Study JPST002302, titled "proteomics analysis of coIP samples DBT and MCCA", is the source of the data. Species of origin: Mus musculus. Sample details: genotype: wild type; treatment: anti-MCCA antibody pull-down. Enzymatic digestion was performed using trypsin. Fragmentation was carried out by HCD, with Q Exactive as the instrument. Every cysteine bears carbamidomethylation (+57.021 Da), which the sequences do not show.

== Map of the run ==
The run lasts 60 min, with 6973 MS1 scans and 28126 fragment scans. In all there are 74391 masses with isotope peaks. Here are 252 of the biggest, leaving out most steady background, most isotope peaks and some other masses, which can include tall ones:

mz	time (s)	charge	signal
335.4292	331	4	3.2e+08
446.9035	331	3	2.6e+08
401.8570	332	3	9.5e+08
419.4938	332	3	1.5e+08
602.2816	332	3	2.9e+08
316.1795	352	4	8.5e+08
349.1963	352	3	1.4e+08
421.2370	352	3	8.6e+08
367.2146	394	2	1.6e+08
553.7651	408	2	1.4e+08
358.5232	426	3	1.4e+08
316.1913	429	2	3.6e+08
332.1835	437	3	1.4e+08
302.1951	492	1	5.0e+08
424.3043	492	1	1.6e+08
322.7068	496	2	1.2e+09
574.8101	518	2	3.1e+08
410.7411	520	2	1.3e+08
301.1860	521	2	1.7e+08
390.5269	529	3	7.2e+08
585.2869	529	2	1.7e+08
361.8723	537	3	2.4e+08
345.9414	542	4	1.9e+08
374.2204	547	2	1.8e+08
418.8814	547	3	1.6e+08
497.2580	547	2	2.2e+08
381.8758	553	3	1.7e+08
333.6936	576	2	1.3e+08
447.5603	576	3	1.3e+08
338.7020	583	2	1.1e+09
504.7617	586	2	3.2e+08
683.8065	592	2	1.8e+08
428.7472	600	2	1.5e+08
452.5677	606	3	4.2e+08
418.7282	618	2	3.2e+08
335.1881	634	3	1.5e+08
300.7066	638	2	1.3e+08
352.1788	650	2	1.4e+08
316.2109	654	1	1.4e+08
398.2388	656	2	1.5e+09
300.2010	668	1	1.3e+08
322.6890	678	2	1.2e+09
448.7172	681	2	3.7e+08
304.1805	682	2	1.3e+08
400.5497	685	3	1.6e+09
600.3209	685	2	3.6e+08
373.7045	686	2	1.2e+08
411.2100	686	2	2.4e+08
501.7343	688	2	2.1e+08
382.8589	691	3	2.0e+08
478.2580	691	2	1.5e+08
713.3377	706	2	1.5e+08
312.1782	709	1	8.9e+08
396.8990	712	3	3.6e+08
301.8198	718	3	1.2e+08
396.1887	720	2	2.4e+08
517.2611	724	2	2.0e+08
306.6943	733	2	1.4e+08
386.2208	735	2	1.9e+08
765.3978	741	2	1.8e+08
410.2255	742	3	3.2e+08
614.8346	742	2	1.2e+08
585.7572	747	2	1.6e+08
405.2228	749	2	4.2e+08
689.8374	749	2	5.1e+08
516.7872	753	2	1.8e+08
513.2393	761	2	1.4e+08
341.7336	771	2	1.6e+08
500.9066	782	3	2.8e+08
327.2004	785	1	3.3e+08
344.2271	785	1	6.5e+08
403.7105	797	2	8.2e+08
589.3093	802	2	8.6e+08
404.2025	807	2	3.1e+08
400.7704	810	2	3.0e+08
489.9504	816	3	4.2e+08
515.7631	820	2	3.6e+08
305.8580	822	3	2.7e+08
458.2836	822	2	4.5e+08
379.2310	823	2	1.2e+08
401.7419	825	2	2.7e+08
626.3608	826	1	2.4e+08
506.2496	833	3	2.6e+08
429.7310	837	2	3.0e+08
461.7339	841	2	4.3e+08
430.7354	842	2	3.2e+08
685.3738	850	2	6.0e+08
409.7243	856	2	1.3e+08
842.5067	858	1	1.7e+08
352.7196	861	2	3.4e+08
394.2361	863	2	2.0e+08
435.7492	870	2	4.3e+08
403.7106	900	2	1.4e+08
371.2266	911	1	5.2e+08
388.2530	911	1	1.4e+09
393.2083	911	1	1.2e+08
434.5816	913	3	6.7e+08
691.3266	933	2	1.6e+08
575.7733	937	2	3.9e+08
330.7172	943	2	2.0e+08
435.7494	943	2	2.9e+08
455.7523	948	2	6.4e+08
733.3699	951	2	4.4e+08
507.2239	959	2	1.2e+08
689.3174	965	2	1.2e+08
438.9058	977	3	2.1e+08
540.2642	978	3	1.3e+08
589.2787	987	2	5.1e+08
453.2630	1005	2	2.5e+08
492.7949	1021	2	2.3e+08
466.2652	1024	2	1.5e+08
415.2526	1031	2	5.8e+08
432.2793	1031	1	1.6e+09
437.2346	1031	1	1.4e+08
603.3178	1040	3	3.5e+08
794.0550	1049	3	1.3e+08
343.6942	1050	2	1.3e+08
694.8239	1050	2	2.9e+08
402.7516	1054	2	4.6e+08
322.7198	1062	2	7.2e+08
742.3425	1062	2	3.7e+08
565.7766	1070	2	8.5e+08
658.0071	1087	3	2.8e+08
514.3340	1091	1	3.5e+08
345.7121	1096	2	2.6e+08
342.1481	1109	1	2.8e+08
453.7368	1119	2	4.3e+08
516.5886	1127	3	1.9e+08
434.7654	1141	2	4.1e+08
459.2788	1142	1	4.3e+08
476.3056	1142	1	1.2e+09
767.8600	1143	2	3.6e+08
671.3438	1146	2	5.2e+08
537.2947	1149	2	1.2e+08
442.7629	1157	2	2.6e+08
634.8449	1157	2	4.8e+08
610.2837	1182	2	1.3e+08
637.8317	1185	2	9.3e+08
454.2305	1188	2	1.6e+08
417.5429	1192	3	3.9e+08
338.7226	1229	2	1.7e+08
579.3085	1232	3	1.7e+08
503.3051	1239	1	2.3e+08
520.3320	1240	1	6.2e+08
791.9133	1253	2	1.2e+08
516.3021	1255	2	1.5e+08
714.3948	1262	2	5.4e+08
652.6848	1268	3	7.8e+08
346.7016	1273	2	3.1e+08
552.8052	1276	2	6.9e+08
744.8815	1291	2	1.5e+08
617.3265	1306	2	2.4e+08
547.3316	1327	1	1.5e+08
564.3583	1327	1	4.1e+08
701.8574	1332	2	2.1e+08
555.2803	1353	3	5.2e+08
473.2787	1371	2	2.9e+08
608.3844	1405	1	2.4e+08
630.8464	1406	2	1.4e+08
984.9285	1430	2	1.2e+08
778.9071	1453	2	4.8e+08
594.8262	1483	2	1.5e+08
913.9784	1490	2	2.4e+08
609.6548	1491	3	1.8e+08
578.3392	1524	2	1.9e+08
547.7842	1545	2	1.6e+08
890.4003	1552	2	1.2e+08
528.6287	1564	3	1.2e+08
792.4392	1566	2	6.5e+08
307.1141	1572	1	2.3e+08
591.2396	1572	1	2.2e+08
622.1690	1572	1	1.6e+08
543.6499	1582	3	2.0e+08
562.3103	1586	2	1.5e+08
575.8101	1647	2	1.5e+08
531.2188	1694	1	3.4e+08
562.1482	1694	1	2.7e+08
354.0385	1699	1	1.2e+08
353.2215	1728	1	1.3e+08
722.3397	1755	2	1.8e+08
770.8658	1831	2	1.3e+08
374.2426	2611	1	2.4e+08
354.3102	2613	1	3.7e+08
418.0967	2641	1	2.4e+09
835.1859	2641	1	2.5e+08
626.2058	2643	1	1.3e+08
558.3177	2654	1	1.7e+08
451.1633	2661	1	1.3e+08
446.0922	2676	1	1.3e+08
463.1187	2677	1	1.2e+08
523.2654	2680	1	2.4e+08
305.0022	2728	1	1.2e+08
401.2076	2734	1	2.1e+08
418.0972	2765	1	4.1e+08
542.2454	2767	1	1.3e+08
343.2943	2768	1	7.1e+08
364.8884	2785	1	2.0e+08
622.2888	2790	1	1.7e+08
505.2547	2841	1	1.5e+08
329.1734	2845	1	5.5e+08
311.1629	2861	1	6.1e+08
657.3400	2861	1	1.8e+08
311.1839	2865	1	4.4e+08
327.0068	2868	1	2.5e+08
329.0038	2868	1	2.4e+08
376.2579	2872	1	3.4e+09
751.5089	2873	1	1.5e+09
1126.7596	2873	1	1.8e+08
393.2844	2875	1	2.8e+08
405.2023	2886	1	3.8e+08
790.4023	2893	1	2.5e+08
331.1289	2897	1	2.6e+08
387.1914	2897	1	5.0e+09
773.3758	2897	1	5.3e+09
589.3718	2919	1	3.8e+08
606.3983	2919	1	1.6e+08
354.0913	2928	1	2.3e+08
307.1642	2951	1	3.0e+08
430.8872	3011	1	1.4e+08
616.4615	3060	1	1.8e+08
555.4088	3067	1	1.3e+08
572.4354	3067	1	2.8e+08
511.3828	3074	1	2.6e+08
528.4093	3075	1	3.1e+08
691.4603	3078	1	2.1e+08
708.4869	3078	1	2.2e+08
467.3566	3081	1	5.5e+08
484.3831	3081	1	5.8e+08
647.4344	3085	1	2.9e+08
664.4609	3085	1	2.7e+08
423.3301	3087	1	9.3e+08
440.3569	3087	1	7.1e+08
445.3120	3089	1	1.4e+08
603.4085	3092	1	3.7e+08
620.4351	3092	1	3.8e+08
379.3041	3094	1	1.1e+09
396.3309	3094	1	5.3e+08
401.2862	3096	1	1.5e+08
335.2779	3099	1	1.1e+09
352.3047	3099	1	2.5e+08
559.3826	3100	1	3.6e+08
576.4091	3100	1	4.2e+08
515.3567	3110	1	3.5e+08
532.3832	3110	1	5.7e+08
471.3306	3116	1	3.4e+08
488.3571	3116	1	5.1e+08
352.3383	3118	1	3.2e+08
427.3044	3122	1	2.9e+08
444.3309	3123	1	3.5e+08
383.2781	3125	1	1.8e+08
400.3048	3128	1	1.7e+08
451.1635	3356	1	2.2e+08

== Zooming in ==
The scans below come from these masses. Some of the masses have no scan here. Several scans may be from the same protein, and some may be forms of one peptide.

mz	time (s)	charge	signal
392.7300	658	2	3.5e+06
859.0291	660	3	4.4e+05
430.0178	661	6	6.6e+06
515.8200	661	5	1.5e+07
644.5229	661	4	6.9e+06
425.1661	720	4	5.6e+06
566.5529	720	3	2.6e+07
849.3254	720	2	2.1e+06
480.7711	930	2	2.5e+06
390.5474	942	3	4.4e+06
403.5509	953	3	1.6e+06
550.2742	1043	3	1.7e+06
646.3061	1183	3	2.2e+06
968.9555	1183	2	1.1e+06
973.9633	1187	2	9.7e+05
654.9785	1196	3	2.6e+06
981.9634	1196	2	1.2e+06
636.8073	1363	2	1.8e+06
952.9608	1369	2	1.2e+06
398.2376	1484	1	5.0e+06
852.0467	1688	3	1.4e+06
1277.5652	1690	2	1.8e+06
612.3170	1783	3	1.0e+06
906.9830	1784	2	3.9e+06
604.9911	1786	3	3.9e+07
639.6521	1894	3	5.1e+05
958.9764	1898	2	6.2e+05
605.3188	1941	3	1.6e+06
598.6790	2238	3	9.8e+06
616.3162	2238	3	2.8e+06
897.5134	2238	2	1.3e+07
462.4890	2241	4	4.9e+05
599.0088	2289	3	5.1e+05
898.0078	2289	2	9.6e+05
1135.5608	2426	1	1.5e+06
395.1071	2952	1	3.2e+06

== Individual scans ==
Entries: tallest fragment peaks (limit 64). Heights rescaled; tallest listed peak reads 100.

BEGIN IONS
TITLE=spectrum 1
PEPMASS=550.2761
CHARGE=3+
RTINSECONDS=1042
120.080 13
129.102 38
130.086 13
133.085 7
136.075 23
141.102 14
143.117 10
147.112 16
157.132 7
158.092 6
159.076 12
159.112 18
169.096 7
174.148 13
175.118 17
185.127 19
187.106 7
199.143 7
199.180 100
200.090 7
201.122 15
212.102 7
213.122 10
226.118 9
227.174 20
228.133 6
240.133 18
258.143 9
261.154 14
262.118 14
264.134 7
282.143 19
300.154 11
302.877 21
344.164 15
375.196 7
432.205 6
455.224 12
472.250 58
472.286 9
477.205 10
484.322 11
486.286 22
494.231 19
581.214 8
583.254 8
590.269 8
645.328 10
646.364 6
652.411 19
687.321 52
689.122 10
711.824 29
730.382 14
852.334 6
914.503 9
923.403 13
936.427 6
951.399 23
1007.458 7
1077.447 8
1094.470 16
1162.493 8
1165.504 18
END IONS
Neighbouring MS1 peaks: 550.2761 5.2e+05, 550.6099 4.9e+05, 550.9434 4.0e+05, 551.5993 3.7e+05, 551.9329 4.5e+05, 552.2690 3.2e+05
Peptide candidates: {"LIASVADDEAAVPNNK and a sodium ion in place of a proton (+21.982 Da), position not fixed by the fragments": "very likely, 90%"}
Protein: L-lactate dehydrogenase B chain (Ldhb, P16125)
Peak identities:
- y1-H2O, 129.10
- y1-NH3, 130.09
- y1, 147.11
- a2, 199.18
- b2, 227.17
- int(ASV-H2O), 240.13
- int(ASV), 258.14
- y2, 261.15
- y3, 375.20
- y4-NH3, 455.22
- y4, 472.25
- y11++, 583.25
- y14++, 711.82
- b9, 936.43
- b10, 1007.46
- y10-NH3, 1077.45
- y10, 1094.47
- y11, 1165.50

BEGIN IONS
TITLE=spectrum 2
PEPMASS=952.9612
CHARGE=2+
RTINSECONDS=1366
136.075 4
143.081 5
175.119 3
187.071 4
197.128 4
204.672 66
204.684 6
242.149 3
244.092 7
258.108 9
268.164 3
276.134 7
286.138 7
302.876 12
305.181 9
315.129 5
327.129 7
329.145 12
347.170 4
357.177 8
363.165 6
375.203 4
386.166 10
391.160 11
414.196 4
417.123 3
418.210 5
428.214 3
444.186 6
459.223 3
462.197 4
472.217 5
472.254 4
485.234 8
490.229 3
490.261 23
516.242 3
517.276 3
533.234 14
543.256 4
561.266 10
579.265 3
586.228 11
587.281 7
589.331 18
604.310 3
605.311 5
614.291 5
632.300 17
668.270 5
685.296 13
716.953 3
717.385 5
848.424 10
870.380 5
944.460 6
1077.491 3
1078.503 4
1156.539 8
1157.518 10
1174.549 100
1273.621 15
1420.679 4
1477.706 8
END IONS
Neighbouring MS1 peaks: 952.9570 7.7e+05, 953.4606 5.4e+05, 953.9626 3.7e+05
Peptide candidates: {"AAVDAGFVPNDMQVGQTGK": "near certain, 99%"}
Protein: Electron transfer flavoprotein subunit alpha, mitochondrial (Etfa, Q99LC5)
Peak identities:
- b2, 143.08
- int(DA), 187.07
- int(VP), 197.13
- b3, 242.15
- int(DAG), 244.09
- int(AGF), 276.13
- int(AVD), 286.14
- y3, 305.18
- int(PND), 327.13
- b4, 357.18
- int(AGFV), 375.20
- int(DAGF), 391.16
- b5, 428.21
- y5-H2O, 472.25
- b6, 485.23
- y5, 490.26
- y11-NH3++, 579.27
- int(PNDMQ), 586.23
- y6, 589.33
- a7, 604.31
- b7-H2O, 614.29
- b7, 632.30
- int(PNDMQV), 685.30
- y7, 717.39
- y8, 848.42
- y10, 1077.49
- y10 iso1, 1078.50
- y11-H2O, 1156.54
- y11-NH3, 1157.52
- y11, 1174.55
- y12, 1273.62
- y13, 1420.68
- y14, 1477.71

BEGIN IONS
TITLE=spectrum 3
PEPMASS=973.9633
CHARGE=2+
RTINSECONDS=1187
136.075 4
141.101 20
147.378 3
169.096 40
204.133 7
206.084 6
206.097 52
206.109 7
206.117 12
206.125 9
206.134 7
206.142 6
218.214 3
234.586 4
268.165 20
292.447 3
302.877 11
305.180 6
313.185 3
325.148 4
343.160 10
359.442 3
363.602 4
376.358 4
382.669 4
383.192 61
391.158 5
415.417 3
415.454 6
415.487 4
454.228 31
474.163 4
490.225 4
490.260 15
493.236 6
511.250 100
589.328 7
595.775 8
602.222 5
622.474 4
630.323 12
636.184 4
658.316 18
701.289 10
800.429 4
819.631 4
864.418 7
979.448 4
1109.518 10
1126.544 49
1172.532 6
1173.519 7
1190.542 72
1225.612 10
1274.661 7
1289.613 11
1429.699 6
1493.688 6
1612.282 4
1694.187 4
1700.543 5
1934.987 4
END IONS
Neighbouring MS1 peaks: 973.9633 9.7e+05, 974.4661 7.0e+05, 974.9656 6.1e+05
Against scan 2, this peptide measures about 42.00 Da heavier. Recurring here: that scan's y3, y5 and y6.
Peptide candidates: {"[Delta:H(2)C(2)]-AAVDAGFVPNDM[Oxidation]QVGQTGK": "very likely, 90%"}
Protein: Electron transfer flavoprotein subunit alpha, mitochondrial (Etfa, Q99LC5)
Peak identities:
- a2, 141.10
- b2, 169.10
- y2, 204.13
- b3, 268.17
- y3, 305.18
- int(VDAG), 343.16
- b4, 383.19
- int(DAGF), 391.16
- b5, 454.23
- int(PNDM[Oxidation]), 474.16
- y9++, 490.23
- y5, 490.26
- b6-H2O, 493.24
- b6, 511.25
- y6, 589.33
- y11++, 595.78
- int(PNDM[Oxidation]Q), 602.22
- a7, 630.32
- b7, 658.32
- int(PNDM[Oxidation]QV), 701.29
- y8, 864.42
- y9, 979.45
- y11-CH4SO, 1126.54
- y11-H2O, 1172.53
- y11-NH3, 1173.52
- y11, 1190.54
- y12-CH4SO, 1225.61
- y12, 1289.61
- y14-CH4SO, 1429.70
- y14, 1493.69

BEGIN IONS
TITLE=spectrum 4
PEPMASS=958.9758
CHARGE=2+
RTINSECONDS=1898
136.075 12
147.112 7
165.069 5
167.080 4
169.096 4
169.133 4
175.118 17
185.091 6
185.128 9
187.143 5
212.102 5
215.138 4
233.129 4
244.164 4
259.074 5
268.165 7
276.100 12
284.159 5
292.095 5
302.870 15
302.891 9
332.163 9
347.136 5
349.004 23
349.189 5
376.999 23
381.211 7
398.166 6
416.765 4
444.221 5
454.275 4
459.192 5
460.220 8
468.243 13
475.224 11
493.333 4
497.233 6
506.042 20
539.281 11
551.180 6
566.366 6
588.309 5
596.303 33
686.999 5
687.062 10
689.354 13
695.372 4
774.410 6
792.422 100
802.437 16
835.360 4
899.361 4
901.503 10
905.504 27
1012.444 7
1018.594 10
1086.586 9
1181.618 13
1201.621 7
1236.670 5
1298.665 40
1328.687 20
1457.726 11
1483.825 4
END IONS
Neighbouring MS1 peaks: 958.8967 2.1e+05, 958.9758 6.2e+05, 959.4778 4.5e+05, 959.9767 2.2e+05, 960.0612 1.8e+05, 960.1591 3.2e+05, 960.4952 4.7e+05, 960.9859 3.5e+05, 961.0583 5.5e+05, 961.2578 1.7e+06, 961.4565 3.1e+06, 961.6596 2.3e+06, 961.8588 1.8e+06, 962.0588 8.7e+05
Peptide candidates: {"LAM[Oxidation]QEFM[Dioxidation]ILPVGASSFK": "very likely, 90%"}
Protein: Beta-enolase (Eno3, P21550)
Peak identities:
- y1, 147.11
- b2, 185.13
- b3-CH4SO, 268.17
- int(M[Oxidation]Q), 276.10
- b3, 332.16
- int(AM[Oxidation]Q), 347.14
- y3, 381.21
- b4, 460.22
- y4, 468.24
- y5, 539.28
- y6, 596.30
- y7, 695.37
- y8-H2O, 774.41
- y8, 792.42
- b7-CH4SO, 835.36
- b7, 899.36
- y9, 905.50
- b8, 1012.44
- y10, 1018.59
- y11, 1181.62
- y12, 1328.69
- y13, 1457.73

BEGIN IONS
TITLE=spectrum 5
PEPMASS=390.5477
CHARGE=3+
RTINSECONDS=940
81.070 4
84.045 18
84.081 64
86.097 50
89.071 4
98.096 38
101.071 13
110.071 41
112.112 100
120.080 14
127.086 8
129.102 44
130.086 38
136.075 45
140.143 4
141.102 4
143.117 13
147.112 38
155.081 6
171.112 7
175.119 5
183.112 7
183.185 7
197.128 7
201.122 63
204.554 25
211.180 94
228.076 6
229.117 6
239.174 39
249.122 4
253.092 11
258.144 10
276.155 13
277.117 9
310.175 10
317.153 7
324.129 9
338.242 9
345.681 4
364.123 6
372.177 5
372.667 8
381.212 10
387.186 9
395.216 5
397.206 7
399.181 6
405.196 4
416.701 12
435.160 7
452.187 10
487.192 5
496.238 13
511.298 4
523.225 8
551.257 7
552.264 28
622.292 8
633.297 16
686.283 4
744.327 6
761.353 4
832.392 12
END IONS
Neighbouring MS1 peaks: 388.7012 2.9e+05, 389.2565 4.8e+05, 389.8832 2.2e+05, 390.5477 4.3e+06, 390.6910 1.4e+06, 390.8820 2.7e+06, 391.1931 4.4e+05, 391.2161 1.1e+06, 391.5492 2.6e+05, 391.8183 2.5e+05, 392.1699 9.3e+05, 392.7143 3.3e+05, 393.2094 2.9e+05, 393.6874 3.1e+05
Peptide candidates: {"[Delta:H(2)C(2)]-VLVAQHDAYK": "likely, 80%"}
Protein: Electron transfer flavoprotein subunit alpha, mitochondrial (Etfa, Q99LC5), if the peptide is right
Peak identities:
- immonium Q-NH3, 84.05
- immonium K-NH3, 84.08
- immonium L/I, 86.10
- a1, 98.10
- immonium Q, 101.07
- immonium H, 110.07
- y1-H2O, 129.10
- y1-NH3, 130.09
- immonium Y, 136.08
- int(VA-CO), 143.12
- y1, 147.11
- int(VA), 171.11
- a2, 211.18
- b2, 239.17
- int(HD), 253.09
- y2, 310.18
- y5++, 317.15
- int(HDA), 324.13
- b3, 338.24
- y6-H2O++, 372.18
- y6-NH3++, 372.67
- y3, 381.21
- b7++, 395.22
- y7++, 416.70
- int(AQHD), 452.19
- int(HDAY), 487.19
- y4, 496.24
- y5, 633.30
- y6-NH3, 744.33
- y6, 761.35
- y7, 832.39

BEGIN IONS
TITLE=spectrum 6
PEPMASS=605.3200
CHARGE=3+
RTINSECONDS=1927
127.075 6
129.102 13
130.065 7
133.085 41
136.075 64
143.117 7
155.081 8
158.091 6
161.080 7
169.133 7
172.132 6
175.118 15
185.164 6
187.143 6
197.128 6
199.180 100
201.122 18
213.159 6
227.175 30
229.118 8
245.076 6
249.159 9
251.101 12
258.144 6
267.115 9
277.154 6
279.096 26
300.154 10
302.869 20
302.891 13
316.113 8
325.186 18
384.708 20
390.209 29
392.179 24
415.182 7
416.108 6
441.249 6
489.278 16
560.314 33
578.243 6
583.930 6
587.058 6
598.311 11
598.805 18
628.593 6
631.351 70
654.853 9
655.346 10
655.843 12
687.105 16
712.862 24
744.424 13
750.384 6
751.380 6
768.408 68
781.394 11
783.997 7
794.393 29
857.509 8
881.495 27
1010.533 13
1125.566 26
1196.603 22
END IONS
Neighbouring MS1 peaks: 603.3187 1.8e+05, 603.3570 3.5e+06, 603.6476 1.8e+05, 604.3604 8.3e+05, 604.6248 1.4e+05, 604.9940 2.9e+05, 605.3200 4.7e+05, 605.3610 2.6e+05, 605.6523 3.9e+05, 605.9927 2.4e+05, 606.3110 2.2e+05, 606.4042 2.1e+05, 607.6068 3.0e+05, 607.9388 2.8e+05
Peptide candidates: {"LLYDLADQ[Deamidated]LHAAVGASR": "near certain, 99%"}
Protein: Electron transfer flavoprotein subunit alpha, mitochondrial (Etfa, Q99LC5)
Peak identities:
- immonium Y, 136.08
- y1-NH3, 158.09
- y1, 175.12
- a2, 199.18
- int(DL-CO), 201.12
- b2, 227.18
- int(DL), 229.12
- int(DQ[Deamidated]), 245.08
- int(LY-CO), 249.16
- int(YD-CO), 251.10
- int(LY), 277.15
- int(YD), 279.10
- int(DLA), 300.15
- int(ADQ[Deamidated]), 316.11
- y8++, 384.71
- y4, 390.21
- int(LYD), 392.18
- int(DLAD), 415.18
- y9++, 441.25
- y5, 489.28
- y6, 560.31
- y12++, 598.81
- y7, 631.35
- y13++, 655.35
- y13++ iso1, 655.84
- b13++, 712.86
- y8-NH3, 751.38
- y8, 768.41
- y15++, 794.39
- y9, 881.50
- y10, 1010.53
- y11, 1125.57
- y12, 1196.60

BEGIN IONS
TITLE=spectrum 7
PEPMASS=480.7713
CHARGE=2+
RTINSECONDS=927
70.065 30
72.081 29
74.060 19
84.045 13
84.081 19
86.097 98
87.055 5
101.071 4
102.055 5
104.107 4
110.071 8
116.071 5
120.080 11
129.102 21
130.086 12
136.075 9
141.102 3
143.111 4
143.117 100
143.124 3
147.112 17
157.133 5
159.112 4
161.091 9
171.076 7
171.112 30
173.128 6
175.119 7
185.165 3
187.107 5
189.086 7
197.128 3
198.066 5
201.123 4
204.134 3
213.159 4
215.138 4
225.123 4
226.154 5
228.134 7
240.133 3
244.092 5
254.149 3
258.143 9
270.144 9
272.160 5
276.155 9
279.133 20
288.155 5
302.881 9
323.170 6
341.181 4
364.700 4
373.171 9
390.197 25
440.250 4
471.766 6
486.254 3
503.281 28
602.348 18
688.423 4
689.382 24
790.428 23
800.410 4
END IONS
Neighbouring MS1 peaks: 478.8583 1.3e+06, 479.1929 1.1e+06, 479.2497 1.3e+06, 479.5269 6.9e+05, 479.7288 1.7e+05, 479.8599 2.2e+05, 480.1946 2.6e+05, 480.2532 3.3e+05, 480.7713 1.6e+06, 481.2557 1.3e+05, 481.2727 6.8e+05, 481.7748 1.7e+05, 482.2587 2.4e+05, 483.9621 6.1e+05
Peptide candidates: {"GLTSVINQ[Deamidated]K": "near certain, 99%"}
Protein: L-lactate dehydrogenase B chain (Ldhb, P16125)
Peak identities:
- immonium V, 72.08
- immonium T, 74.06
- immonium K-NH3, 84.08
- immonium L/I, 86.10
- immonium N, 87.06
- y1-H2O, 129.10
- y1-NH3, 130.09
- a2, 143.12
- y1, 147.11
- int(SV-CO), 159.11
- int(TS-CO), 161.09
- int(TS-H2O), 171.08
- b2, 171.11
- int(VI-CO), 185.17
- int(SV), 187.11
- int(TS), 189.09
- int(LT-H2O), 197.13
- int(VI), 213.16
- int(LT), 215.14
- int(IN), 228.13
- int(NQ[Deamidated]), 244.09
- b3-H2O, 254.15
- y2-H2O, 258.14
- int(TSV-H2O), 270.14
- b3, 272.16
- y2, 276.16
- int(TSV), 288.16
- b4-H2O, 341.18
- y3-NH3, 373.17
- y3, 390.20
- b5-H2O, 440.25
- prec-H2O++, 471.77
- y4-NH3, 486.25
- y4, 503.28
- y5, 602.35
- y6, 689.38
- y7, 790.43

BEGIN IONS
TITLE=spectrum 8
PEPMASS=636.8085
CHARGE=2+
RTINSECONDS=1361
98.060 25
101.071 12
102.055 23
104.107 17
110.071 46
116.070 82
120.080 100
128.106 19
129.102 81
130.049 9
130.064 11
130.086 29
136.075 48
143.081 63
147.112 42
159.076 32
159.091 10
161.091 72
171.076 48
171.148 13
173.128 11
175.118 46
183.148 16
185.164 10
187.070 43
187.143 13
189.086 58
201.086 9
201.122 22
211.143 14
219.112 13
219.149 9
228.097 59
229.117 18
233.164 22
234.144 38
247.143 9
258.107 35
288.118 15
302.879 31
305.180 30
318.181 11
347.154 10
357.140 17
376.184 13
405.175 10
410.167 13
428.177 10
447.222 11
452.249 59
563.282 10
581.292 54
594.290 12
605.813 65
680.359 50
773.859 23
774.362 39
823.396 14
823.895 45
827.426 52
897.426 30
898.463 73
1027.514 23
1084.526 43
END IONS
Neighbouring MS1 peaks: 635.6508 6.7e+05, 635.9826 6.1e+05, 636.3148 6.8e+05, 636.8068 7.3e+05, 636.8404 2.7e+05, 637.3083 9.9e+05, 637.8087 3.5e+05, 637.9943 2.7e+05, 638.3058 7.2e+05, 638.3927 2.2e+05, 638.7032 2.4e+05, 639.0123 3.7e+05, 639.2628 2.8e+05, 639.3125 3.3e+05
Peptide candidates: {"STGEAFVQ[Deamidated]FASK": "near certain, 99%"}
Protein: Heterogeneous nuclear ribonucleoprotein H3 (Hnrnph3, D3Z3N4)
Peak identities:
- immonium E, 102.06
- immonium F, 120.08
- y1-H2O, 129.10
- y1-NH3, 130.09
- y1, 147.11
- int(TG), 159.08
- a2, 161.09
- b2-H2O, 171.08
- int(GE), 187.07
- b2, 189.09
- int(EA), 201.09
- int(VQ[Deamidated]-CO), 201.12
- int(AF), 219.11
- int(FV-CO), 219.15
- b3-H2O, 228.10
- int(VQ[Deamidated]), 229.12
- y2, 234.14
- int(FV), 247.14
- int(GEA), 258.11
- int(TGE), 288.12
- y3, 305.18
- int(AFV), 318.18
- b4-H2O, 357.14
- int(FVQ[Deamidated]), 376.18
- int(GEAF), 405.18
- b5-H2O, 428.18
- int(EAFV), 447.22
- y4, 452.25
- y5-H2O, 563.28
- y5, 581.29
- y6, 680.36
- y7, 827.43
- y8, 898.46
- y9, 1027.51
- y10, 1084.53

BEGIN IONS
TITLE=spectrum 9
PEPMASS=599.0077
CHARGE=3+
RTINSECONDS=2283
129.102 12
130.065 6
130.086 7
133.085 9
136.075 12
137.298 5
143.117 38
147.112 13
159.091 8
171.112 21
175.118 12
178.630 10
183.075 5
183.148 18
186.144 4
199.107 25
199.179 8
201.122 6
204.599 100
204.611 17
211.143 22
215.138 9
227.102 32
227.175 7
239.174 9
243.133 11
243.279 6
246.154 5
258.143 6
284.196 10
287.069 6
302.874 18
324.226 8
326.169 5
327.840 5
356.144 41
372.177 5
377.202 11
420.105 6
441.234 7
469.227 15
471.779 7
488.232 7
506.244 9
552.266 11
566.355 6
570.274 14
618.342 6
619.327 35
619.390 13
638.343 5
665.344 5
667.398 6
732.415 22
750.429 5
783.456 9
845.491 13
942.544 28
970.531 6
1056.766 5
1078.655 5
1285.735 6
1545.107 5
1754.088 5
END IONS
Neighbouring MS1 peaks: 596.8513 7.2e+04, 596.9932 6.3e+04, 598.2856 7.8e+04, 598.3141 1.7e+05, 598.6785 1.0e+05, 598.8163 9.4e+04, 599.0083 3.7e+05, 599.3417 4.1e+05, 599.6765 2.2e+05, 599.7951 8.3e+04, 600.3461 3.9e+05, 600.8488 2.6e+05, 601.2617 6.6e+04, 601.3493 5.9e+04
Peptide candidates: {"GLLPEELTPLILETQ[Deamidated]K": "near certain, 98%"}
Protein: Electron transfer flavoprotein subunit alpha, mitochondrial (Etfa, Q99LC5)
Peak identities:
- y1-H2O, 129.10
- y1-NH3, 130.09
- a2, 143.12
- y1, 147.11
- b2, 171.11
- y2-H2O, 258.14
- b3, 284.20
- int(LLP), 324.23
- int(PEE), 356.14
- int(EEL), 372.18
- y3, 377.20
- int(ELTP), 441.23
- int(LPEE), 469.23
- y8++, 471.78
- y4-H2O, 488.23
- y4, 506.24
- int(PLILE), 566.36
- int(PEELT), 570.27
- y5, 619.33
- int(PLILET), 667.40
- y6, 732.42
- y7, 845.49
- y8, 942.54

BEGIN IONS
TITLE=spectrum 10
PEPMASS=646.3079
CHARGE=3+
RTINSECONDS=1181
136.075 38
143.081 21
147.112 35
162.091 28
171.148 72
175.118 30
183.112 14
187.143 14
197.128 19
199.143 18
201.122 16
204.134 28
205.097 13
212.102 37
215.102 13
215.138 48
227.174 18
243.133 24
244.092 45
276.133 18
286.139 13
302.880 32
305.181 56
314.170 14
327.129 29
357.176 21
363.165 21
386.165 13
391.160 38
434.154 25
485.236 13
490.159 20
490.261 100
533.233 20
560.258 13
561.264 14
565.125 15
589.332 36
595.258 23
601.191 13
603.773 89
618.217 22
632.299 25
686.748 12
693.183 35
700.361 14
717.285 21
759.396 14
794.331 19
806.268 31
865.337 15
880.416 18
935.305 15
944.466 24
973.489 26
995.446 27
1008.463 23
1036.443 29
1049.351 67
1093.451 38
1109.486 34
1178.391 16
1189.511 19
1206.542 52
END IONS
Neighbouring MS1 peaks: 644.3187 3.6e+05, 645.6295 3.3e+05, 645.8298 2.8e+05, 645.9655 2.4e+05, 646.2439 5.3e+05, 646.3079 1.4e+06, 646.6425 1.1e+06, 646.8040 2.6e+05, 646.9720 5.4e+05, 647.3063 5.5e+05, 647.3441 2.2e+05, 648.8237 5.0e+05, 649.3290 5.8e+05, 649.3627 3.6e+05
Relative to scan 2, the neutral mass is about 31.99 Da heavier. The peaks in common include that scan's b2, b4, b6, b7, y3, y5 and y6. Moved by the same mass: that scan's y8 to 880.42, y10 to 1109.49, y11 to 1206.54.
Peptide candidates: {"AAVDAGFVPNDM[Dioxidation]QVGQTGK": "very likely, 90%"}
Protein: Electron transfer flavoprotein subunit alpha, mitochondrial (Etfa, Q99LC5)
Peak identities:
- b2, 143.08
- y1, 147.11
- y2, 204.13
- int(DAG), 244.09
- int(AGF), 276.13
- int(AVD), 286.14
- y3, 305.18
- int(PND), 327.13
- b4, 357.18
- int(DAGF), 391.16
- b6, 485.24
- int(PNDM[Dioxidation]), 490.16
- y5, 490.26
- y6, 589.33
- y11-NH3++, 595.26
- y11++, 603.77
- int(PNDM[Dioxidation]Q), 618.22
- b7, 632.30
- y7-NH3, 700.36
- int(PNDM[Dioxidation]QV), 717.29
- y8, 880.42
- y9, 995.45
- y10, 1109.49
- y11-NH3, 1189.51
- y11, 1206.54

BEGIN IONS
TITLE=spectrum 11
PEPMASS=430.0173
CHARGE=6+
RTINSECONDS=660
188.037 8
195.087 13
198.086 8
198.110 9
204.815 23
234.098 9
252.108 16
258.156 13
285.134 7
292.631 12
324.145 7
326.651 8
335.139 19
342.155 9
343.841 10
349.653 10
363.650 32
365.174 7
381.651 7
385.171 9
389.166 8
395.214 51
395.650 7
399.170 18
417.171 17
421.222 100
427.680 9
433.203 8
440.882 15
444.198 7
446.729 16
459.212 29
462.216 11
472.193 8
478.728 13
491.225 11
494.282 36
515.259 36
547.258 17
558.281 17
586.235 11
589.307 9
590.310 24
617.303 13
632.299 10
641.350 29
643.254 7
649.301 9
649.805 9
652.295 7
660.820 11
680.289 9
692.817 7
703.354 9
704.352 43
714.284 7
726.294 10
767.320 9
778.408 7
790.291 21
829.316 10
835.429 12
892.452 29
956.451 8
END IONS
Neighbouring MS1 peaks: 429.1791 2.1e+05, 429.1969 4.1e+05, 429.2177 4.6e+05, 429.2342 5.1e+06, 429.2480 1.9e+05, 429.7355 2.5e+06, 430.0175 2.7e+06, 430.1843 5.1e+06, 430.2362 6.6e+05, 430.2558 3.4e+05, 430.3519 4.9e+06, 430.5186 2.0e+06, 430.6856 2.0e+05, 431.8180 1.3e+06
Peptide candidates: {"GM[Oxidation]GGHGYGGAGDASSGFHGGHFVHM[Oxidation]R": "very likely, 90%"}
Protein: Heterogeneous nuclear ribonucleoprotein H3 (Hnrnph3, D3Z3N4)
Peak identities:
- b3-CH4SO, 198.09
- y2-CH4SO, 258.16
- y9+++, 365.17
- y3-CH4SO, 395.21
- b9++, 395.65
- y11+++, 433.20
- y8-CH4SO++, 446.73
- y3, 459.21
- y12+++, 462.22
- y8++, 478.73
- y13+++, 491.23
- y4-CH4SO, 494.28
- y9-CH4SO++, 515.26
- y9++, 547.26
- y4, 558.28
- y11-CH4SO++, 617.30
- y5-CH4SO, 641.35
- y11++, 649.30
- y11++ iso1, 649.81
- y12-CH4SO++, 660.82
- y12++, 692.82
- b9-CH4SO, 726.29
- y6-CH4SO, 778.41
- b9, 790.29
- y7-CH4SO, 835.43
- y8-CH4SO, 892.45
- y8, 956.45

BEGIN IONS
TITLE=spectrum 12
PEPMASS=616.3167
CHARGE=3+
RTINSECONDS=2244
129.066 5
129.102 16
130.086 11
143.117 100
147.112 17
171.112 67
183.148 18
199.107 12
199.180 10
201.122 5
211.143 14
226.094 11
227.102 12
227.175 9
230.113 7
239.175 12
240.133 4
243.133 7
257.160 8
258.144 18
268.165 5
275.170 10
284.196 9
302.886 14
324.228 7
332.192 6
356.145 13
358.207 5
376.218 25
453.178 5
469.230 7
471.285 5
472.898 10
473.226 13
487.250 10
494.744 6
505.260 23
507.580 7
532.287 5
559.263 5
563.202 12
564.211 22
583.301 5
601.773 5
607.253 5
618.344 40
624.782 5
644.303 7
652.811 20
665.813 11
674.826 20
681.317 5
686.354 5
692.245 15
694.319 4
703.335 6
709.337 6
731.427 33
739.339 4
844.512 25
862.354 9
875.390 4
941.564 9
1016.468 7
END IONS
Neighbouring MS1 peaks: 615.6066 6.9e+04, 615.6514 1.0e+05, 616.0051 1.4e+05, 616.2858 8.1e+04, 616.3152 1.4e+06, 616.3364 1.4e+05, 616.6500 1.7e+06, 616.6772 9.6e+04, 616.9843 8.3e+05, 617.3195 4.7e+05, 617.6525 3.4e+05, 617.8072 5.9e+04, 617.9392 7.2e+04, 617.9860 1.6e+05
Relative to scan 9, this peptide measures about 51.93 Da heavier. Recurring here: that scan's b2, b3 and y1.
Peptide candidates: {"GLLPEELTPLILETQK with an iron(III) ion in place of three protons (+52.911 Da); the site is not settled": "very likely, 90%"}
Protein: Electron transfer flavoprotein subunit alpha, mitochondrial (Etfa, Q99LC5)
Peak identities:
- y1-H2O, 129.10
- y1-NH3, 130.09
- a2, 143.12
- y1, 147.11
- b2, 171.11
- int(LP-CO), 183.15
- int(TP), 199.11
- int(LL-CO), 199.18
- int(LP), 211.14
- int(LL), 227.18
- int(TQ), 230.11
- int(EL), 243.13
- y2-H2O, 257.16
- y2-NH3, 258.14
- y2, 275.17
- b3, 284.20
- int(LLP), 324.23
- y3-H2O, 358.21
- y3, 376.22
- y8++, 471.29
- y4-H2O, 487.25
- y4, 505.26
- b5, 563.20
- y5, 618.34
- b6, 692.25
- y6, 731.43
- y7, 844.51
- y8, 941.56

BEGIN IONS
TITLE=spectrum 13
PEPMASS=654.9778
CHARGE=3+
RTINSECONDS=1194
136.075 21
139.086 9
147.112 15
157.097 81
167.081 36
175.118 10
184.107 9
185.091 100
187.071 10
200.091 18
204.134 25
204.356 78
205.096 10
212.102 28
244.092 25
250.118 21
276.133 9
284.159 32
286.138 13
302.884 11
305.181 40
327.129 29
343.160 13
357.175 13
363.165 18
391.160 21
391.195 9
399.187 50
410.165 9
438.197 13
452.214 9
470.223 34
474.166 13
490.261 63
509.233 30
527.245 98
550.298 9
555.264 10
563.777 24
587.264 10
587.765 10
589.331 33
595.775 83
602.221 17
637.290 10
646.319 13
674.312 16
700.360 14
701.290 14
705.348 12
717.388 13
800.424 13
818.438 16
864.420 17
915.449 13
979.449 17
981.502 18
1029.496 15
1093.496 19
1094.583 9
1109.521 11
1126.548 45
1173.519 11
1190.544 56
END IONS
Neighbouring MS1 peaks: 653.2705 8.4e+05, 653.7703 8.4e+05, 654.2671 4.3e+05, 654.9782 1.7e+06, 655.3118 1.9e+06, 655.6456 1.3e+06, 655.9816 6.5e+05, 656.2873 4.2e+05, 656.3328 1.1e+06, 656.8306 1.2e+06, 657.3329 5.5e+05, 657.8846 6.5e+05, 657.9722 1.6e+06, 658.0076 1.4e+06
Against scan 3, the neutral mass is about 16.00 Da heavier. Shared peaks include that scan's y2, y3, y5, y6, y8, y9, y11 and y11++. Moved by the same mass: that scan's b2 to 185.09, b3 to 284.16, b4 to 399.19, b5 to 470.22, b6 to 527.25.
Peptide candidates: {"[Acetyl]-AAVDAGFVPNDM[Oxidation]QVGQTGK": "very likely, 90%"}
Protein: Electron transfer flavoprotein subunit alpha, mitochondrial (Etfa, Q99LC5)
Peak identities:
- y1, 147.11
- a2, 157.10
- b2-H2O, 167.08
- int(PN-CO), 184.11
- b2, 185.09
- int(DA), 187.07
- y2, 204.13
- int(GF), 205.10
- int(PN), 212.10
- int(DAG), 244.09
- int(AGF), 276.13
- b3, 284.16
- int(AVD), 286.14
- y3, 305.18
- int(PND), 327.13
- int(VDAG), 343.16
- int(AVDA), 357.18
- int(DAGF), 391.16
- b4, 399.19
- b5-H2O, 452.21
- b5, 470.22
- int(PNDM[Oxidation]), 474.17
- y5, 490.26
- b6-H2O, 509.23
- b6, 527.25
- y11-CH4SO++, 563.78
- y11-NH3++, 587.26
- y11-NH3++ iso1, 587.77
- y6, 589.33
- y11++, 595.78
- int(PNDM[Oxidation]Q), 602.22
- a7, 646.32
- b7, 674.31
- y7-NH3, 700.36
- int(PNDM[Oxidation]QV), 701.29
- y7, 717.39
- y8-CH4SO, 800.42
- y8, 864.42
- y9-CH4SO, 915.45
- y9, 979.45
- y10-CH4SO, 1029.50
- y10, 1093.50
- y11-CH4SO, 1126.55
- y11-NH3, 1173.52
- y11, 1190.54

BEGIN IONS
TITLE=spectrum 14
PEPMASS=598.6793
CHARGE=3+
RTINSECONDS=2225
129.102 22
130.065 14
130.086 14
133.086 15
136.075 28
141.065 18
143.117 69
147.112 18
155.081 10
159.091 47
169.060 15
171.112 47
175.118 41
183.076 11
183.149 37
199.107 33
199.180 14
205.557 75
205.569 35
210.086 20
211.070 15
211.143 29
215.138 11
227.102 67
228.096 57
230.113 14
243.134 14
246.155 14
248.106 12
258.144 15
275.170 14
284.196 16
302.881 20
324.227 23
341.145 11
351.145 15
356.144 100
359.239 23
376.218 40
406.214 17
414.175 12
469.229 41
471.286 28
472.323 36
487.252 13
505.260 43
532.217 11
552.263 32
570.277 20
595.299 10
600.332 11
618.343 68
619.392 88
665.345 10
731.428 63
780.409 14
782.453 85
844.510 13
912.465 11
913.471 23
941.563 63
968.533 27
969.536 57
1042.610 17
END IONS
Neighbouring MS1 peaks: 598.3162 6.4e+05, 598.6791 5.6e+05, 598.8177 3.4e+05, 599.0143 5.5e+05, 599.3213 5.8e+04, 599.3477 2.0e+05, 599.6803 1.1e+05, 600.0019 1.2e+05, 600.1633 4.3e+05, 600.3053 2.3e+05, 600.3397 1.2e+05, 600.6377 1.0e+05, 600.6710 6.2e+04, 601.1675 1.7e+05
Relative to scan 9, the neutral mass is about 0.99 Da lighter. The peaks in common include scan 9's b2, b3 and y1. Moved by the same mass: that scan's y3 to 376.22, y4 to 505.26, y5 to 618.34, y6 to 731.43, y7 to 844.51.
Peptide candidates: {"GLLPEELTPLILETQK": "near certain, 99%"}
Protein: Electron transfer flavoprotein subunit alpha, mitochondrial (Etfa, Q99LC5)
Peak identities:
- y1-H2O, 129.10
- y1-NH3, 130.09
- a2, 143.12
- y1, 147.11
- b2, 171.11
- y2-NH3, 258.14
- y2, 275.17
- b3, 284.20
- int(LLP), 324.23
- int(PEE), 356.14
- y3, 376.22
- int(LPEE), 469.23
- y8++, 471.29
- y4-H2O, 487.25
- y4, 505.26
- int(PEELT), 570.28
- y5-H2O, 600.33
- y5, 618.34
- y6, 731.43
- y7, 844.51
- y8, 941.56
- y9, 1042.61

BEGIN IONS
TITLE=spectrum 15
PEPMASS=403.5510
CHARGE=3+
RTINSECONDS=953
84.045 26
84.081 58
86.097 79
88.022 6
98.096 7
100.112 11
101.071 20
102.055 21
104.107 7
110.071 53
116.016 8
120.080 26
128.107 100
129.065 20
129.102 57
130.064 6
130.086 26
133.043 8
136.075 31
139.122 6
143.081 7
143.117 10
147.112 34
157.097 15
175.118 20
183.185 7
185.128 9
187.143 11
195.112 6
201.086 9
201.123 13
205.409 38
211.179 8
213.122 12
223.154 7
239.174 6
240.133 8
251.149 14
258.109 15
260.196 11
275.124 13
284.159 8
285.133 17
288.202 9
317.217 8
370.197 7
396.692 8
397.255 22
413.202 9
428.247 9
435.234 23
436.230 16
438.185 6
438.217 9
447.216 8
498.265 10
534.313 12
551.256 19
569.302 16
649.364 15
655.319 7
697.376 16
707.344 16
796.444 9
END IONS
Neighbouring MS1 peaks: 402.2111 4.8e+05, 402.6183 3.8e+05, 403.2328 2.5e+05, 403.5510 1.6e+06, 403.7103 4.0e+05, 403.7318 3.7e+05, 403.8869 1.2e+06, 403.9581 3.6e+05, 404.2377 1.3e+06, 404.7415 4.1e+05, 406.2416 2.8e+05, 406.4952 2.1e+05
Peptide candidates: {"[Acetyl]-IGAEVYHHLK": "very likely, 85%"}
Protein: Beta-enolase (Eno3, P21550)
Peak identities:
- immonium E-H2O, 84.05
- immonium K-NH3, 84.08
- immonium L/I, 86.10
- immonium E, 102.06
- immonium H, 110.07
- a1, 128.11
- y1-H2O, 129.10
- y1-NH3, 130.09
- immonium Y, 136.08
- y1, 147.11
- a2, 185.13
- b2-H2O, 195.11
- b2, 213.12
- int(GAE), 258.11
- y2, 260.20
- b3, 284.16
- y3, 397.26
- b4, 413.20
- int(YHH), 438.19
- y4, 534.31
- y5, 697.38
- y6, 796.44

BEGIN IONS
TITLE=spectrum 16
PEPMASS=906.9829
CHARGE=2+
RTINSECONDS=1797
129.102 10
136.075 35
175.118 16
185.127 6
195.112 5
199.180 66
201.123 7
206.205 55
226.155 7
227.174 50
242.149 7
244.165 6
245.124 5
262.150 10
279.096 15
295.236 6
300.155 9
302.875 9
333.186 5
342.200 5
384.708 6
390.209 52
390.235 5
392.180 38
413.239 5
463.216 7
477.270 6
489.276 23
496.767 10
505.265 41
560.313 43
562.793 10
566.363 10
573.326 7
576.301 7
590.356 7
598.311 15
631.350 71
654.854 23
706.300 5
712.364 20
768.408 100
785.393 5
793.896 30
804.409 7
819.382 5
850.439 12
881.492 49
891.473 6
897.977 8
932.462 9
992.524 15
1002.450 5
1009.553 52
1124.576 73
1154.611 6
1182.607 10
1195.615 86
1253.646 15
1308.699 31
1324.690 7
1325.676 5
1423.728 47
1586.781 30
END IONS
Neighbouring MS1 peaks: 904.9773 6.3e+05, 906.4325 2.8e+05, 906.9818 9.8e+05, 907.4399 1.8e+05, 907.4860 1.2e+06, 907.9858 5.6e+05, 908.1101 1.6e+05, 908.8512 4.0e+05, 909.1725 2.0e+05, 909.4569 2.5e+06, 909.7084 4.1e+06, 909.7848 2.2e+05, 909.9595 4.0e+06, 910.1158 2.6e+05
Against scan 6, this peptide measures about 0.99 Da lighter. The peaks in common include that scan's y1, y4, y5, y6, y7, y8, y8++ and y9. Moved by the same mass, divided by the ion's charge: that scan's y10 to 1009.55, y11 to 1124.58, y12 to 1195.62, y12++ to 598.31, y13++ to 654.85.
Peptide candidates: {"LLYDLADQLHAAVGASR": "near certain, 99%"}
Protein: Electron transfer flavoprotein subunit alpha, mitochondrial (Etfa, Q99LC5)
Peak identities:
- immonium Y, 136.08
- y1, 175.12
- int(LA), 185.13
- a2, 199.18
- b2, 227.17
- int(QL), 242.15
- y2-NH3, 245.12
- y2, 262.15
- int(YD), 279.10
- int(DLA), 300.16
- y3, 333.19
- y8++, 384.71
- y4, 390.21
- b3, 390.24
- int(LYD), 392.18
- int(YDLA), 463.22
- a4, 477.27
- y5, 489.28
- y10-NH3++, 496.77
- b4, 505.27
- y6, 560.31
- y11++, 562.79
- y12++, 598.31
- y7, 631.35
- y13++, 654.85
- y14++, 712.36
- y8, 768.41
- y15++, 793.90
- b7, 804.41
- y16++, 850.44
- y9, 881.49
- prec-H2O++, 897.98
- b8, 932.46
- y10-NH3, 992.52
- y10, 1009.55
- y11, 1124.58
- a10, 1154.61
- b10, 1182.61
- y12, 1195.62
- b11, 1253.65
- y13, 1308.70
- b12, 1324.69
- y14, 1423.73
- y15, 1586.78

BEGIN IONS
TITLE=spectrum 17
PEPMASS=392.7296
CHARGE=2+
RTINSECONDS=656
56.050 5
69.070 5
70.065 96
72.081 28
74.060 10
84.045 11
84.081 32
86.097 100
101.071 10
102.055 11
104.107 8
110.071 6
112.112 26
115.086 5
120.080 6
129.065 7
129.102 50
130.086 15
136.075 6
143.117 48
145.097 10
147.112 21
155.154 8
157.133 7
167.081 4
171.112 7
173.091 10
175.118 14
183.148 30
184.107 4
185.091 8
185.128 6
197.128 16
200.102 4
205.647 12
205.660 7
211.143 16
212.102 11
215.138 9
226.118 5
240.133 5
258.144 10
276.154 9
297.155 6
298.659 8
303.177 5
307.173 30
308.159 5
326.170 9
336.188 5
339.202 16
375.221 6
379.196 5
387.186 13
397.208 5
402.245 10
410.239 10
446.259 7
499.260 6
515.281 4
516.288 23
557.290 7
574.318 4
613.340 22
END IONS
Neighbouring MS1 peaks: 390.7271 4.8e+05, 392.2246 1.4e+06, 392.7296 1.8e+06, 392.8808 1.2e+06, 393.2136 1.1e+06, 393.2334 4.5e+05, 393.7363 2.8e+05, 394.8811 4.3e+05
Peptide candidates: {"[Delta:H(2)C(2)]-IAQAVEK": "very likely, 90%"}
Protein: Beta-enolase (Eno3, P21550)
Peak identities:
- immonium V, 72.08
- immonium E-H2O, 84.05
- immonium K-NH3, 84.08
- immonium L/I, 86.10
- immonium Q, 101.07
- immonium E, 102.06
- a1, 112.11
- y1-H2O, 129.10
- y1-NH3, 130.09
- y1, 147.11
- a2, 183.15
- b2, 211.14
- y2-H2O, 258.14
- y2, 276.15
- b3, 339.20
- y3, 375.22
- b4, 410.24
- y4, 446.26
- y5-NH3, 557.29
- y5, 574.32

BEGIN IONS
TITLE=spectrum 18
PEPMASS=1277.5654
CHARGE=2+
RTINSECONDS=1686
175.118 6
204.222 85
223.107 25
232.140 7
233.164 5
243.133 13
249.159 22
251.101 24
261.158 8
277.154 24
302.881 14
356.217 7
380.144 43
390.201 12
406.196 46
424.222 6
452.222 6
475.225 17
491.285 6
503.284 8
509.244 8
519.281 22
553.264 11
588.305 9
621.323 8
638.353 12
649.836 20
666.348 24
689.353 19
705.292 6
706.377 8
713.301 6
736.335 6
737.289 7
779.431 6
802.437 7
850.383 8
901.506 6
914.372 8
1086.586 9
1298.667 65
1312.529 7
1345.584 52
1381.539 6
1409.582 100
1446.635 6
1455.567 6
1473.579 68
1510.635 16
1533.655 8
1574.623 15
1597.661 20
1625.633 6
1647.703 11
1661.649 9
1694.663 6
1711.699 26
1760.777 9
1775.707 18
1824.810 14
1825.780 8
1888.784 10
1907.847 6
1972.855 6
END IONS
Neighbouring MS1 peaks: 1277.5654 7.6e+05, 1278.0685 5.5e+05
Peptide candidates: {"YIELFLNSTPGGGSGM[Oxidation]GGSGM[Oxidation]GGYGR": "near certain, 99%"}
Protein: Heterogeneous nuclear ribonucleoprotein H3 (Hnrnph3, D3Z3N4)
Peak identities:
- y1, 175.12
- y2, 232.14
- a2, 249.16
- b2, 277.15
- int(IEL), 356.22
- int(ELF), 390.20
- b3, 406.20
- y4, 452.22
- a4, 491.29
- int(IELF), 503.28
- y5, 509.24
- b4, 519.28
- a5, 638.35
- b5, 666.35
- y17-CH4SO++, 705.29
- y7, 713.30
- y8-CH4SO, 736.34
- y17++, 737.29
- b6, 779.43
- y10-CH4SO, 850.38
- y10, 914.37
- y16-CH4SO, 1312.53
- y17-CH4SO, 1409.58
- y17-H2O, 1455.57
- y17, 1473.58
- y18-CH4SO, 1510.64
- y18, 1574.62
- y19-CH4SO, 1597.66
- y19, 1661.65
- y20-CH4SO, 1711.70
- y20, 1775.71
- b19-NH3, 1824.81
- y21, 1888.78

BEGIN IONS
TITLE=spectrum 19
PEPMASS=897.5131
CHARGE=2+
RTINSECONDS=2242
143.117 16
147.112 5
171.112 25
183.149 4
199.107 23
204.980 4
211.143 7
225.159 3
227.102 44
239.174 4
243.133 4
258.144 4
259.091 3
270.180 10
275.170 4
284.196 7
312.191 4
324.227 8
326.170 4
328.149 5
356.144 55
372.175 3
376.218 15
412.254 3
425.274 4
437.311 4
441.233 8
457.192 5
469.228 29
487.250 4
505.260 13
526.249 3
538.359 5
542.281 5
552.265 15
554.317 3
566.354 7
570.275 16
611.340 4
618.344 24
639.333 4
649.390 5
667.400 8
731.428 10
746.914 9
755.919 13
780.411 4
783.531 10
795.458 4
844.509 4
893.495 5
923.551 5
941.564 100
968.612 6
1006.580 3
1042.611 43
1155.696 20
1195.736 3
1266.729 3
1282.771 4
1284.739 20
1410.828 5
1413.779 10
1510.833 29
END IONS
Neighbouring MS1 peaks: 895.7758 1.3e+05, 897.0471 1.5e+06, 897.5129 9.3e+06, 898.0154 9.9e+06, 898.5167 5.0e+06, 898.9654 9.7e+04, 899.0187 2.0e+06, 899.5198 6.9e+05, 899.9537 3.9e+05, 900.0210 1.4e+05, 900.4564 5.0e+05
The same neutral mass as scan 14, at another charge and at about the same time. Recurring here: scan 14's y2, y3, y4, y5, y6, y7, y8 and y9.
Peptide candidates: {"GLLPEELTPLILETQK": "near certain, 99%"}
Protein: Electron transfer flavoprotein subunit alpha, mitochondrial (Etfa, Q99LC5)
Peak identities:
- a2, 143.12
- y1, 147.11
- b2, 171.11
- int(LP-CO), 183.15
- int(TP), 199.11
- int(LP), 211.14
- int(PE), 227.10
- int(EL), 243.13
- y2-NH3, 258.14
- int(EE), 259.09
- y2, 275.17
- b3, 284.20
- int(LTP), 312.19
- int(LLP), 324.23
- int(PEE), 356.14
- int(EEL), 372.18
- y3, 376.22
- int(LTPL), 425.27
- int(PLIL), 437.31
- int(ELTP), 441.23
- int(LPEE), 469.23
- y4-H2O, 487.25
- y4, 505.26
- int(PLILE), 566.35
- int(PEELT), 570.28
- a6, 611.34
- y5, 618.34
- b6, 639.33
- int(PLILET), 667.40
- y6, 731.43
- y13-H2O++, 746.91
- y13++, 755.92
- y7, 844.51
- y8-H2O, 923.55
- y8, 941.56
- y9, 1042.61
- y10, 1155.70
- y11-H2O, 1266.73
- y11, 1284.74
- y12, 1413.78
- y13, 1510.83
Probably co-isolated: VAVLGASGGIGQPLSLLLK, charge 2, m/z 897.05; its peaks: b3 270.18, y7 783.53, y9 968.61, y12 1195.74, y13 1282.77, y15 1410.83

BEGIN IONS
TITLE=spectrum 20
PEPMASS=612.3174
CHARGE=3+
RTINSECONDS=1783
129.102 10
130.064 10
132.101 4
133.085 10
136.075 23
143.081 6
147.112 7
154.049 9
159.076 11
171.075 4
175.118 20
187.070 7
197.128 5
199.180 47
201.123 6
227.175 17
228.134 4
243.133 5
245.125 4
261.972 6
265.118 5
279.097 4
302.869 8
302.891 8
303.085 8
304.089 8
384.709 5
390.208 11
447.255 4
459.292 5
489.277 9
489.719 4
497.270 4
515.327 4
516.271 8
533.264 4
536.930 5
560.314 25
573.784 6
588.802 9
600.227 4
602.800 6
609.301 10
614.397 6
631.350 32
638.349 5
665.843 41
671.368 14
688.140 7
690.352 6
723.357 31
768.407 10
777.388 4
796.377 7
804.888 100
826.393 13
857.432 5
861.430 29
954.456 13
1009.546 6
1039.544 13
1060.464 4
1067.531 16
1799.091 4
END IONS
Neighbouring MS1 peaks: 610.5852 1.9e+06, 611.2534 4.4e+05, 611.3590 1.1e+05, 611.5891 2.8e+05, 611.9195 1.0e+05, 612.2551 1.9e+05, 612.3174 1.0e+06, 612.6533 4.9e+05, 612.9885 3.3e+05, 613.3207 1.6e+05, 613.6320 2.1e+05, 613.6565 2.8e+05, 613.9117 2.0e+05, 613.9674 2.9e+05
Against scan 16, the neutral mass is about 21.98 Da heavier. Shared peaks include scan 16's y1, y4, y5, y6, y7, y8, y8++ and y10. Shifted by that mass, divided by the ion's charge: scan 16's b7 to 826.39, b8 to 954.46, y11++ to 573.78, y12++ to 609.30, y13++ to 665.84.
Peptide candidates: {"LLYDLADQLHAAVGASR plus a sodium ion in place of a proton (+21.982 Da), site not determined": "very likely, 90%"}
Protein: Electron transfer flavoprotein subunit alpha, mitochondrial (Etfa, Q99LC5)
Peak identities:
- immonium Y, 136.08
- int(AA), 143.08
- int(AS), 159.08
- y1, 175.12
- a2, 199.18
- b2, 227.18
- int(AVG), 228.13
- y2-NH3, 245.13
- int(YD), 279.10
- y8++, 384.71
- y4, 390.21
- y5, 489.28
- y15+++, 536.93
- y6, 560.31
- y11++, 573.78
- b10++, 602.80
- y12++, 609.30
- y7, 631.35
- y13++, 665.84
- b6-H2O, 671.37
- y14++, 723.36
- y8, 768.41
- y15-NH3++, 796.38
- y15++, 804.89
- b7, 826.39
- y16++, 861.43
- b8, 954.46
- y10, 1009.55
- a9, 1039.54
- b9, 1067.53

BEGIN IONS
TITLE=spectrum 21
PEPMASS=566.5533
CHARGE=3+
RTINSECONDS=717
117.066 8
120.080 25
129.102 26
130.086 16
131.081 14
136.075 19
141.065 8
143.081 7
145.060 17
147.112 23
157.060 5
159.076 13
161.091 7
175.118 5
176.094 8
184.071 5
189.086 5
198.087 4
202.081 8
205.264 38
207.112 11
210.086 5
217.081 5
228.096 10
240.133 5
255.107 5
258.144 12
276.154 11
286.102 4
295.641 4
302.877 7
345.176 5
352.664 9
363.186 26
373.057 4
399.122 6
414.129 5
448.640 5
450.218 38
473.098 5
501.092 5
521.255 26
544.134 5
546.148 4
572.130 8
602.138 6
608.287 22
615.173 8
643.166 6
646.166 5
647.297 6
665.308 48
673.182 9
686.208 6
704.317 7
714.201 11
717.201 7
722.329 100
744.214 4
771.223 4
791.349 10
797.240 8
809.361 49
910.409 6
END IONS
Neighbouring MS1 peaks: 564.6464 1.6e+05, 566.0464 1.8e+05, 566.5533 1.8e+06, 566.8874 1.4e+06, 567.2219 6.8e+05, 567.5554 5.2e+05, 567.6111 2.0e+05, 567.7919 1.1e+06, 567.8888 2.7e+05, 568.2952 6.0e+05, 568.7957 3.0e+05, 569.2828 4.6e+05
Peptide candidates: {"GTSFEAAATSGGSASSEK + an iron(III) ion in place of three protons (+52.911 Da) (site open)": "very likely, 90%"}
Protein: Electron transfer flavoprotein subunit alpha, mitochondrial (Etfa, Q99LC5)
Peak identities:
- int(SG-CO), 117.07
- immonium F, 120.08
- y1-H2O, 129.10
- y1-NH3, 130.09
- a2, 131.08
- b2-H2O, 141.07
- int(AA), 143.08
- int(SG), 145.06
- y1, 147.11
- b2, 159.08
- int(TS-CO), 161.09
- int(SGG-H2O), 184.07
- int(TS), 189.09
- int(SGG), 202.08
- int(SE), 217.08
- b3-H2O, 228.10
- y2-H2O, 258.14
- y2, 276.15
- y6-H2O++, 295.64
- y3-H2O, 345.18
- y8-H2O++, 352.66
- y3, 363.19
- y4, 450.22
- y5, 521.26
- y6, 608.29
- b6, 646.17
- y7-H2O, 647.30
- y7, 665.31
- y8-H2O, 704.32
- b7, 717.20
- y8, 722.33
- y9-H2O, 791.35
- y9, 809.36
- y10, 910.41

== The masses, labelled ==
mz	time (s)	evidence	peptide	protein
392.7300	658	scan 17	[Delta:H(2)C(2)]-IAQAVEK	Eno3
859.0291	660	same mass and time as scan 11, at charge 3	GM[Oxidation]GGHGYGGAGDASSGFHGGHFVHM[Oxidation]R	Hnrnph3
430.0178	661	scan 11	GM[Oxidation]GGHGYGGAGDASSGFHGGHFVHM[Oxidation]R	Hnrnph3
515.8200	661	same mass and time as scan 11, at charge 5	GM[Oxidation]GGHGYGGAGDASSGFHGGHFVHM[Oxidation]R	Hnrnph3
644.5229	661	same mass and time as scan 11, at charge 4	GM[Oxidation]GGHGYGGAGDASSGFHGGHFVHM[Oxidation]R	Hnrnph3
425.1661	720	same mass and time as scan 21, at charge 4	GTSFEAAATSGGSASSEK plus an iron(III) ion in place of three protons (+52.911 Da), site not determined	Etfa
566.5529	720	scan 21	GTSFEAAATSGGSASSEK + an iron(III) ion in place of three protons (+52.911 Da) (site open)	Etfa
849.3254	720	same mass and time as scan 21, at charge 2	GTSFEAAATSGGSASSEK, carrying an iron(III) ion in place of three protons (+52.911 Da) at an undetermined site	Etfa
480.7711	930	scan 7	GLTSVINQ[Deamidated]K	Ldhb
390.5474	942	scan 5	[Delta:H(2)C(2)]-VLVAQHDAYK (uncertain)	Etfa, if the peptide is right
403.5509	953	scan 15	[Acetyl]-IGAEVYHHLK	Eno3
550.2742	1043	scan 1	LIASVADDEAAVPNNK with a sodium ion in place of a proton (+21.982 Da); the site is not settled	Ldhb
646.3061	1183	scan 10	AAVDAGFVPNDM[Dioxidation]QVGQTGK	Etfa
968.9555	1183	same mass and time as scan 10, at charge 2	AAVDAGFVPNDM[Dioxidation]QVGQTGK	Etfa
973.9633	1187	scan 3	[Delta:H(2)C(2)]-AAVDAGFVPNDM[Oxidation]QVGQTGK	Etfa
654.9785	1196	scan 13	[Acetyl]-AAVDAGFVPNDM[Oxidation]QVGQTGK	Etfa
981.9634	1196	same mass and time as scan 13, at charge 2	[Acetyl]-AAVDAGFVPNDM[Oxidation]QVGQTGK	Etfa
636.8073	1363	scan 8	STGEAFVQ[Deamidated]FASK	Hnrnph3
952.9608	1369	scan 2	AAVDAGFVPNDMQVGQTGK	Etfa
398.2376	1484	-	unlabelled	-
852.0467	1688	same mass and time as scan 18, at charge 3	YIELFLNSTPGGGSGM[Oxidation]GGSGM[Oxidation]GGYGR	Hnrnph3
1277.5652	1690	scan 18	YIELFLNSTPGGGSGM[Oxidation]GGSGM[Oxidation]GGYGR	Hnrnph3
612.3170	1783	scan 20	LLYDLADQLHAAVGASR and a sodium ion in place of a proton (+21.982 Da), position not fixed by the fragments	Etfa
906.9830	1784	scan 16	LLYDLADQLHAAVGASR	Etfa
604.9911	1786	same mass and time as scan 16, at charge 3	LLYDLADQLHAAVGASR	Etfa
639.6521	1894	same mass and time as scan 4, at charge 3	LAM[Oxidation]QEFM[Dioxidation]ILPVGASSFK	Eno3
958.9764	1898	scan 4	LAM[Oxidation]QEFM[Dioxidation]ILPVGASSFK	Eno3
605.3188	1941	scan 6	LLYDLADQ[Deamidated]LHAAVGASR	Etfa
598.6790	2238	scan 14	GLLPEELTPLILETQK	Etfa
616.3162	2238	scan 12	GLLPEELTPLILETQK plus an iron(III) ion in place of three protons (+52.911 Da), site not determined	Etfa
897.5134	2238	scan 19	GLLPEELTPLILETQK	Etfa
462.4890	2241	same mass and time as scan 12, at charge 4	GLLPEELTPLILETQK with an iron(III) ion in place of three protons (+52.911 Da); the site is not settled	Etfa
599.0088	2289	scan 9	GLLPEELTPLILETQ[Deamidated]K	Etfa
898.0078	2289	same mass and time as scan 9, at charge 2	GLLPEELTPLILETQ[Deamidated]K	Etfa
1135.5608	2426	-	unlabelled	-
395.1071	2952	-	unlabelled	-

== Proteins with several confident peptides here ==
- Scans 1 and 7: 2 peptides of L-lactate dehydrogenase B chain (Ldhb, P16125). These scans cover residues 8-23 and 300-308 of its 334 residues.
- Scans 2, 3, 6, 9, 10, 12, 13, 14, 16, 19, 20 and 21: 4 peptides of Electron transfer flavoprotein subunit alpha, mitochondrial (Etfa, Q99LC5). These scans cover residues 86-101, 170-187 and 233-268 of its 333 residues. Scan 5 may belong here too.
- Scans 4, 15 and 17: 3 peptides of Beta-enolase (Eno3, P21550). These scans cover residues 163-179, 184-193 and 328-334 of its 434 residues.
- Scans 8, 11 and 18: 3 peptides of Heterogeneous nuclear ribonucleoprotein H3 (Hnrnph3, D3Z3N4). These scans cover residues 56-67, 175-200 and 262-287 of its 346 residues.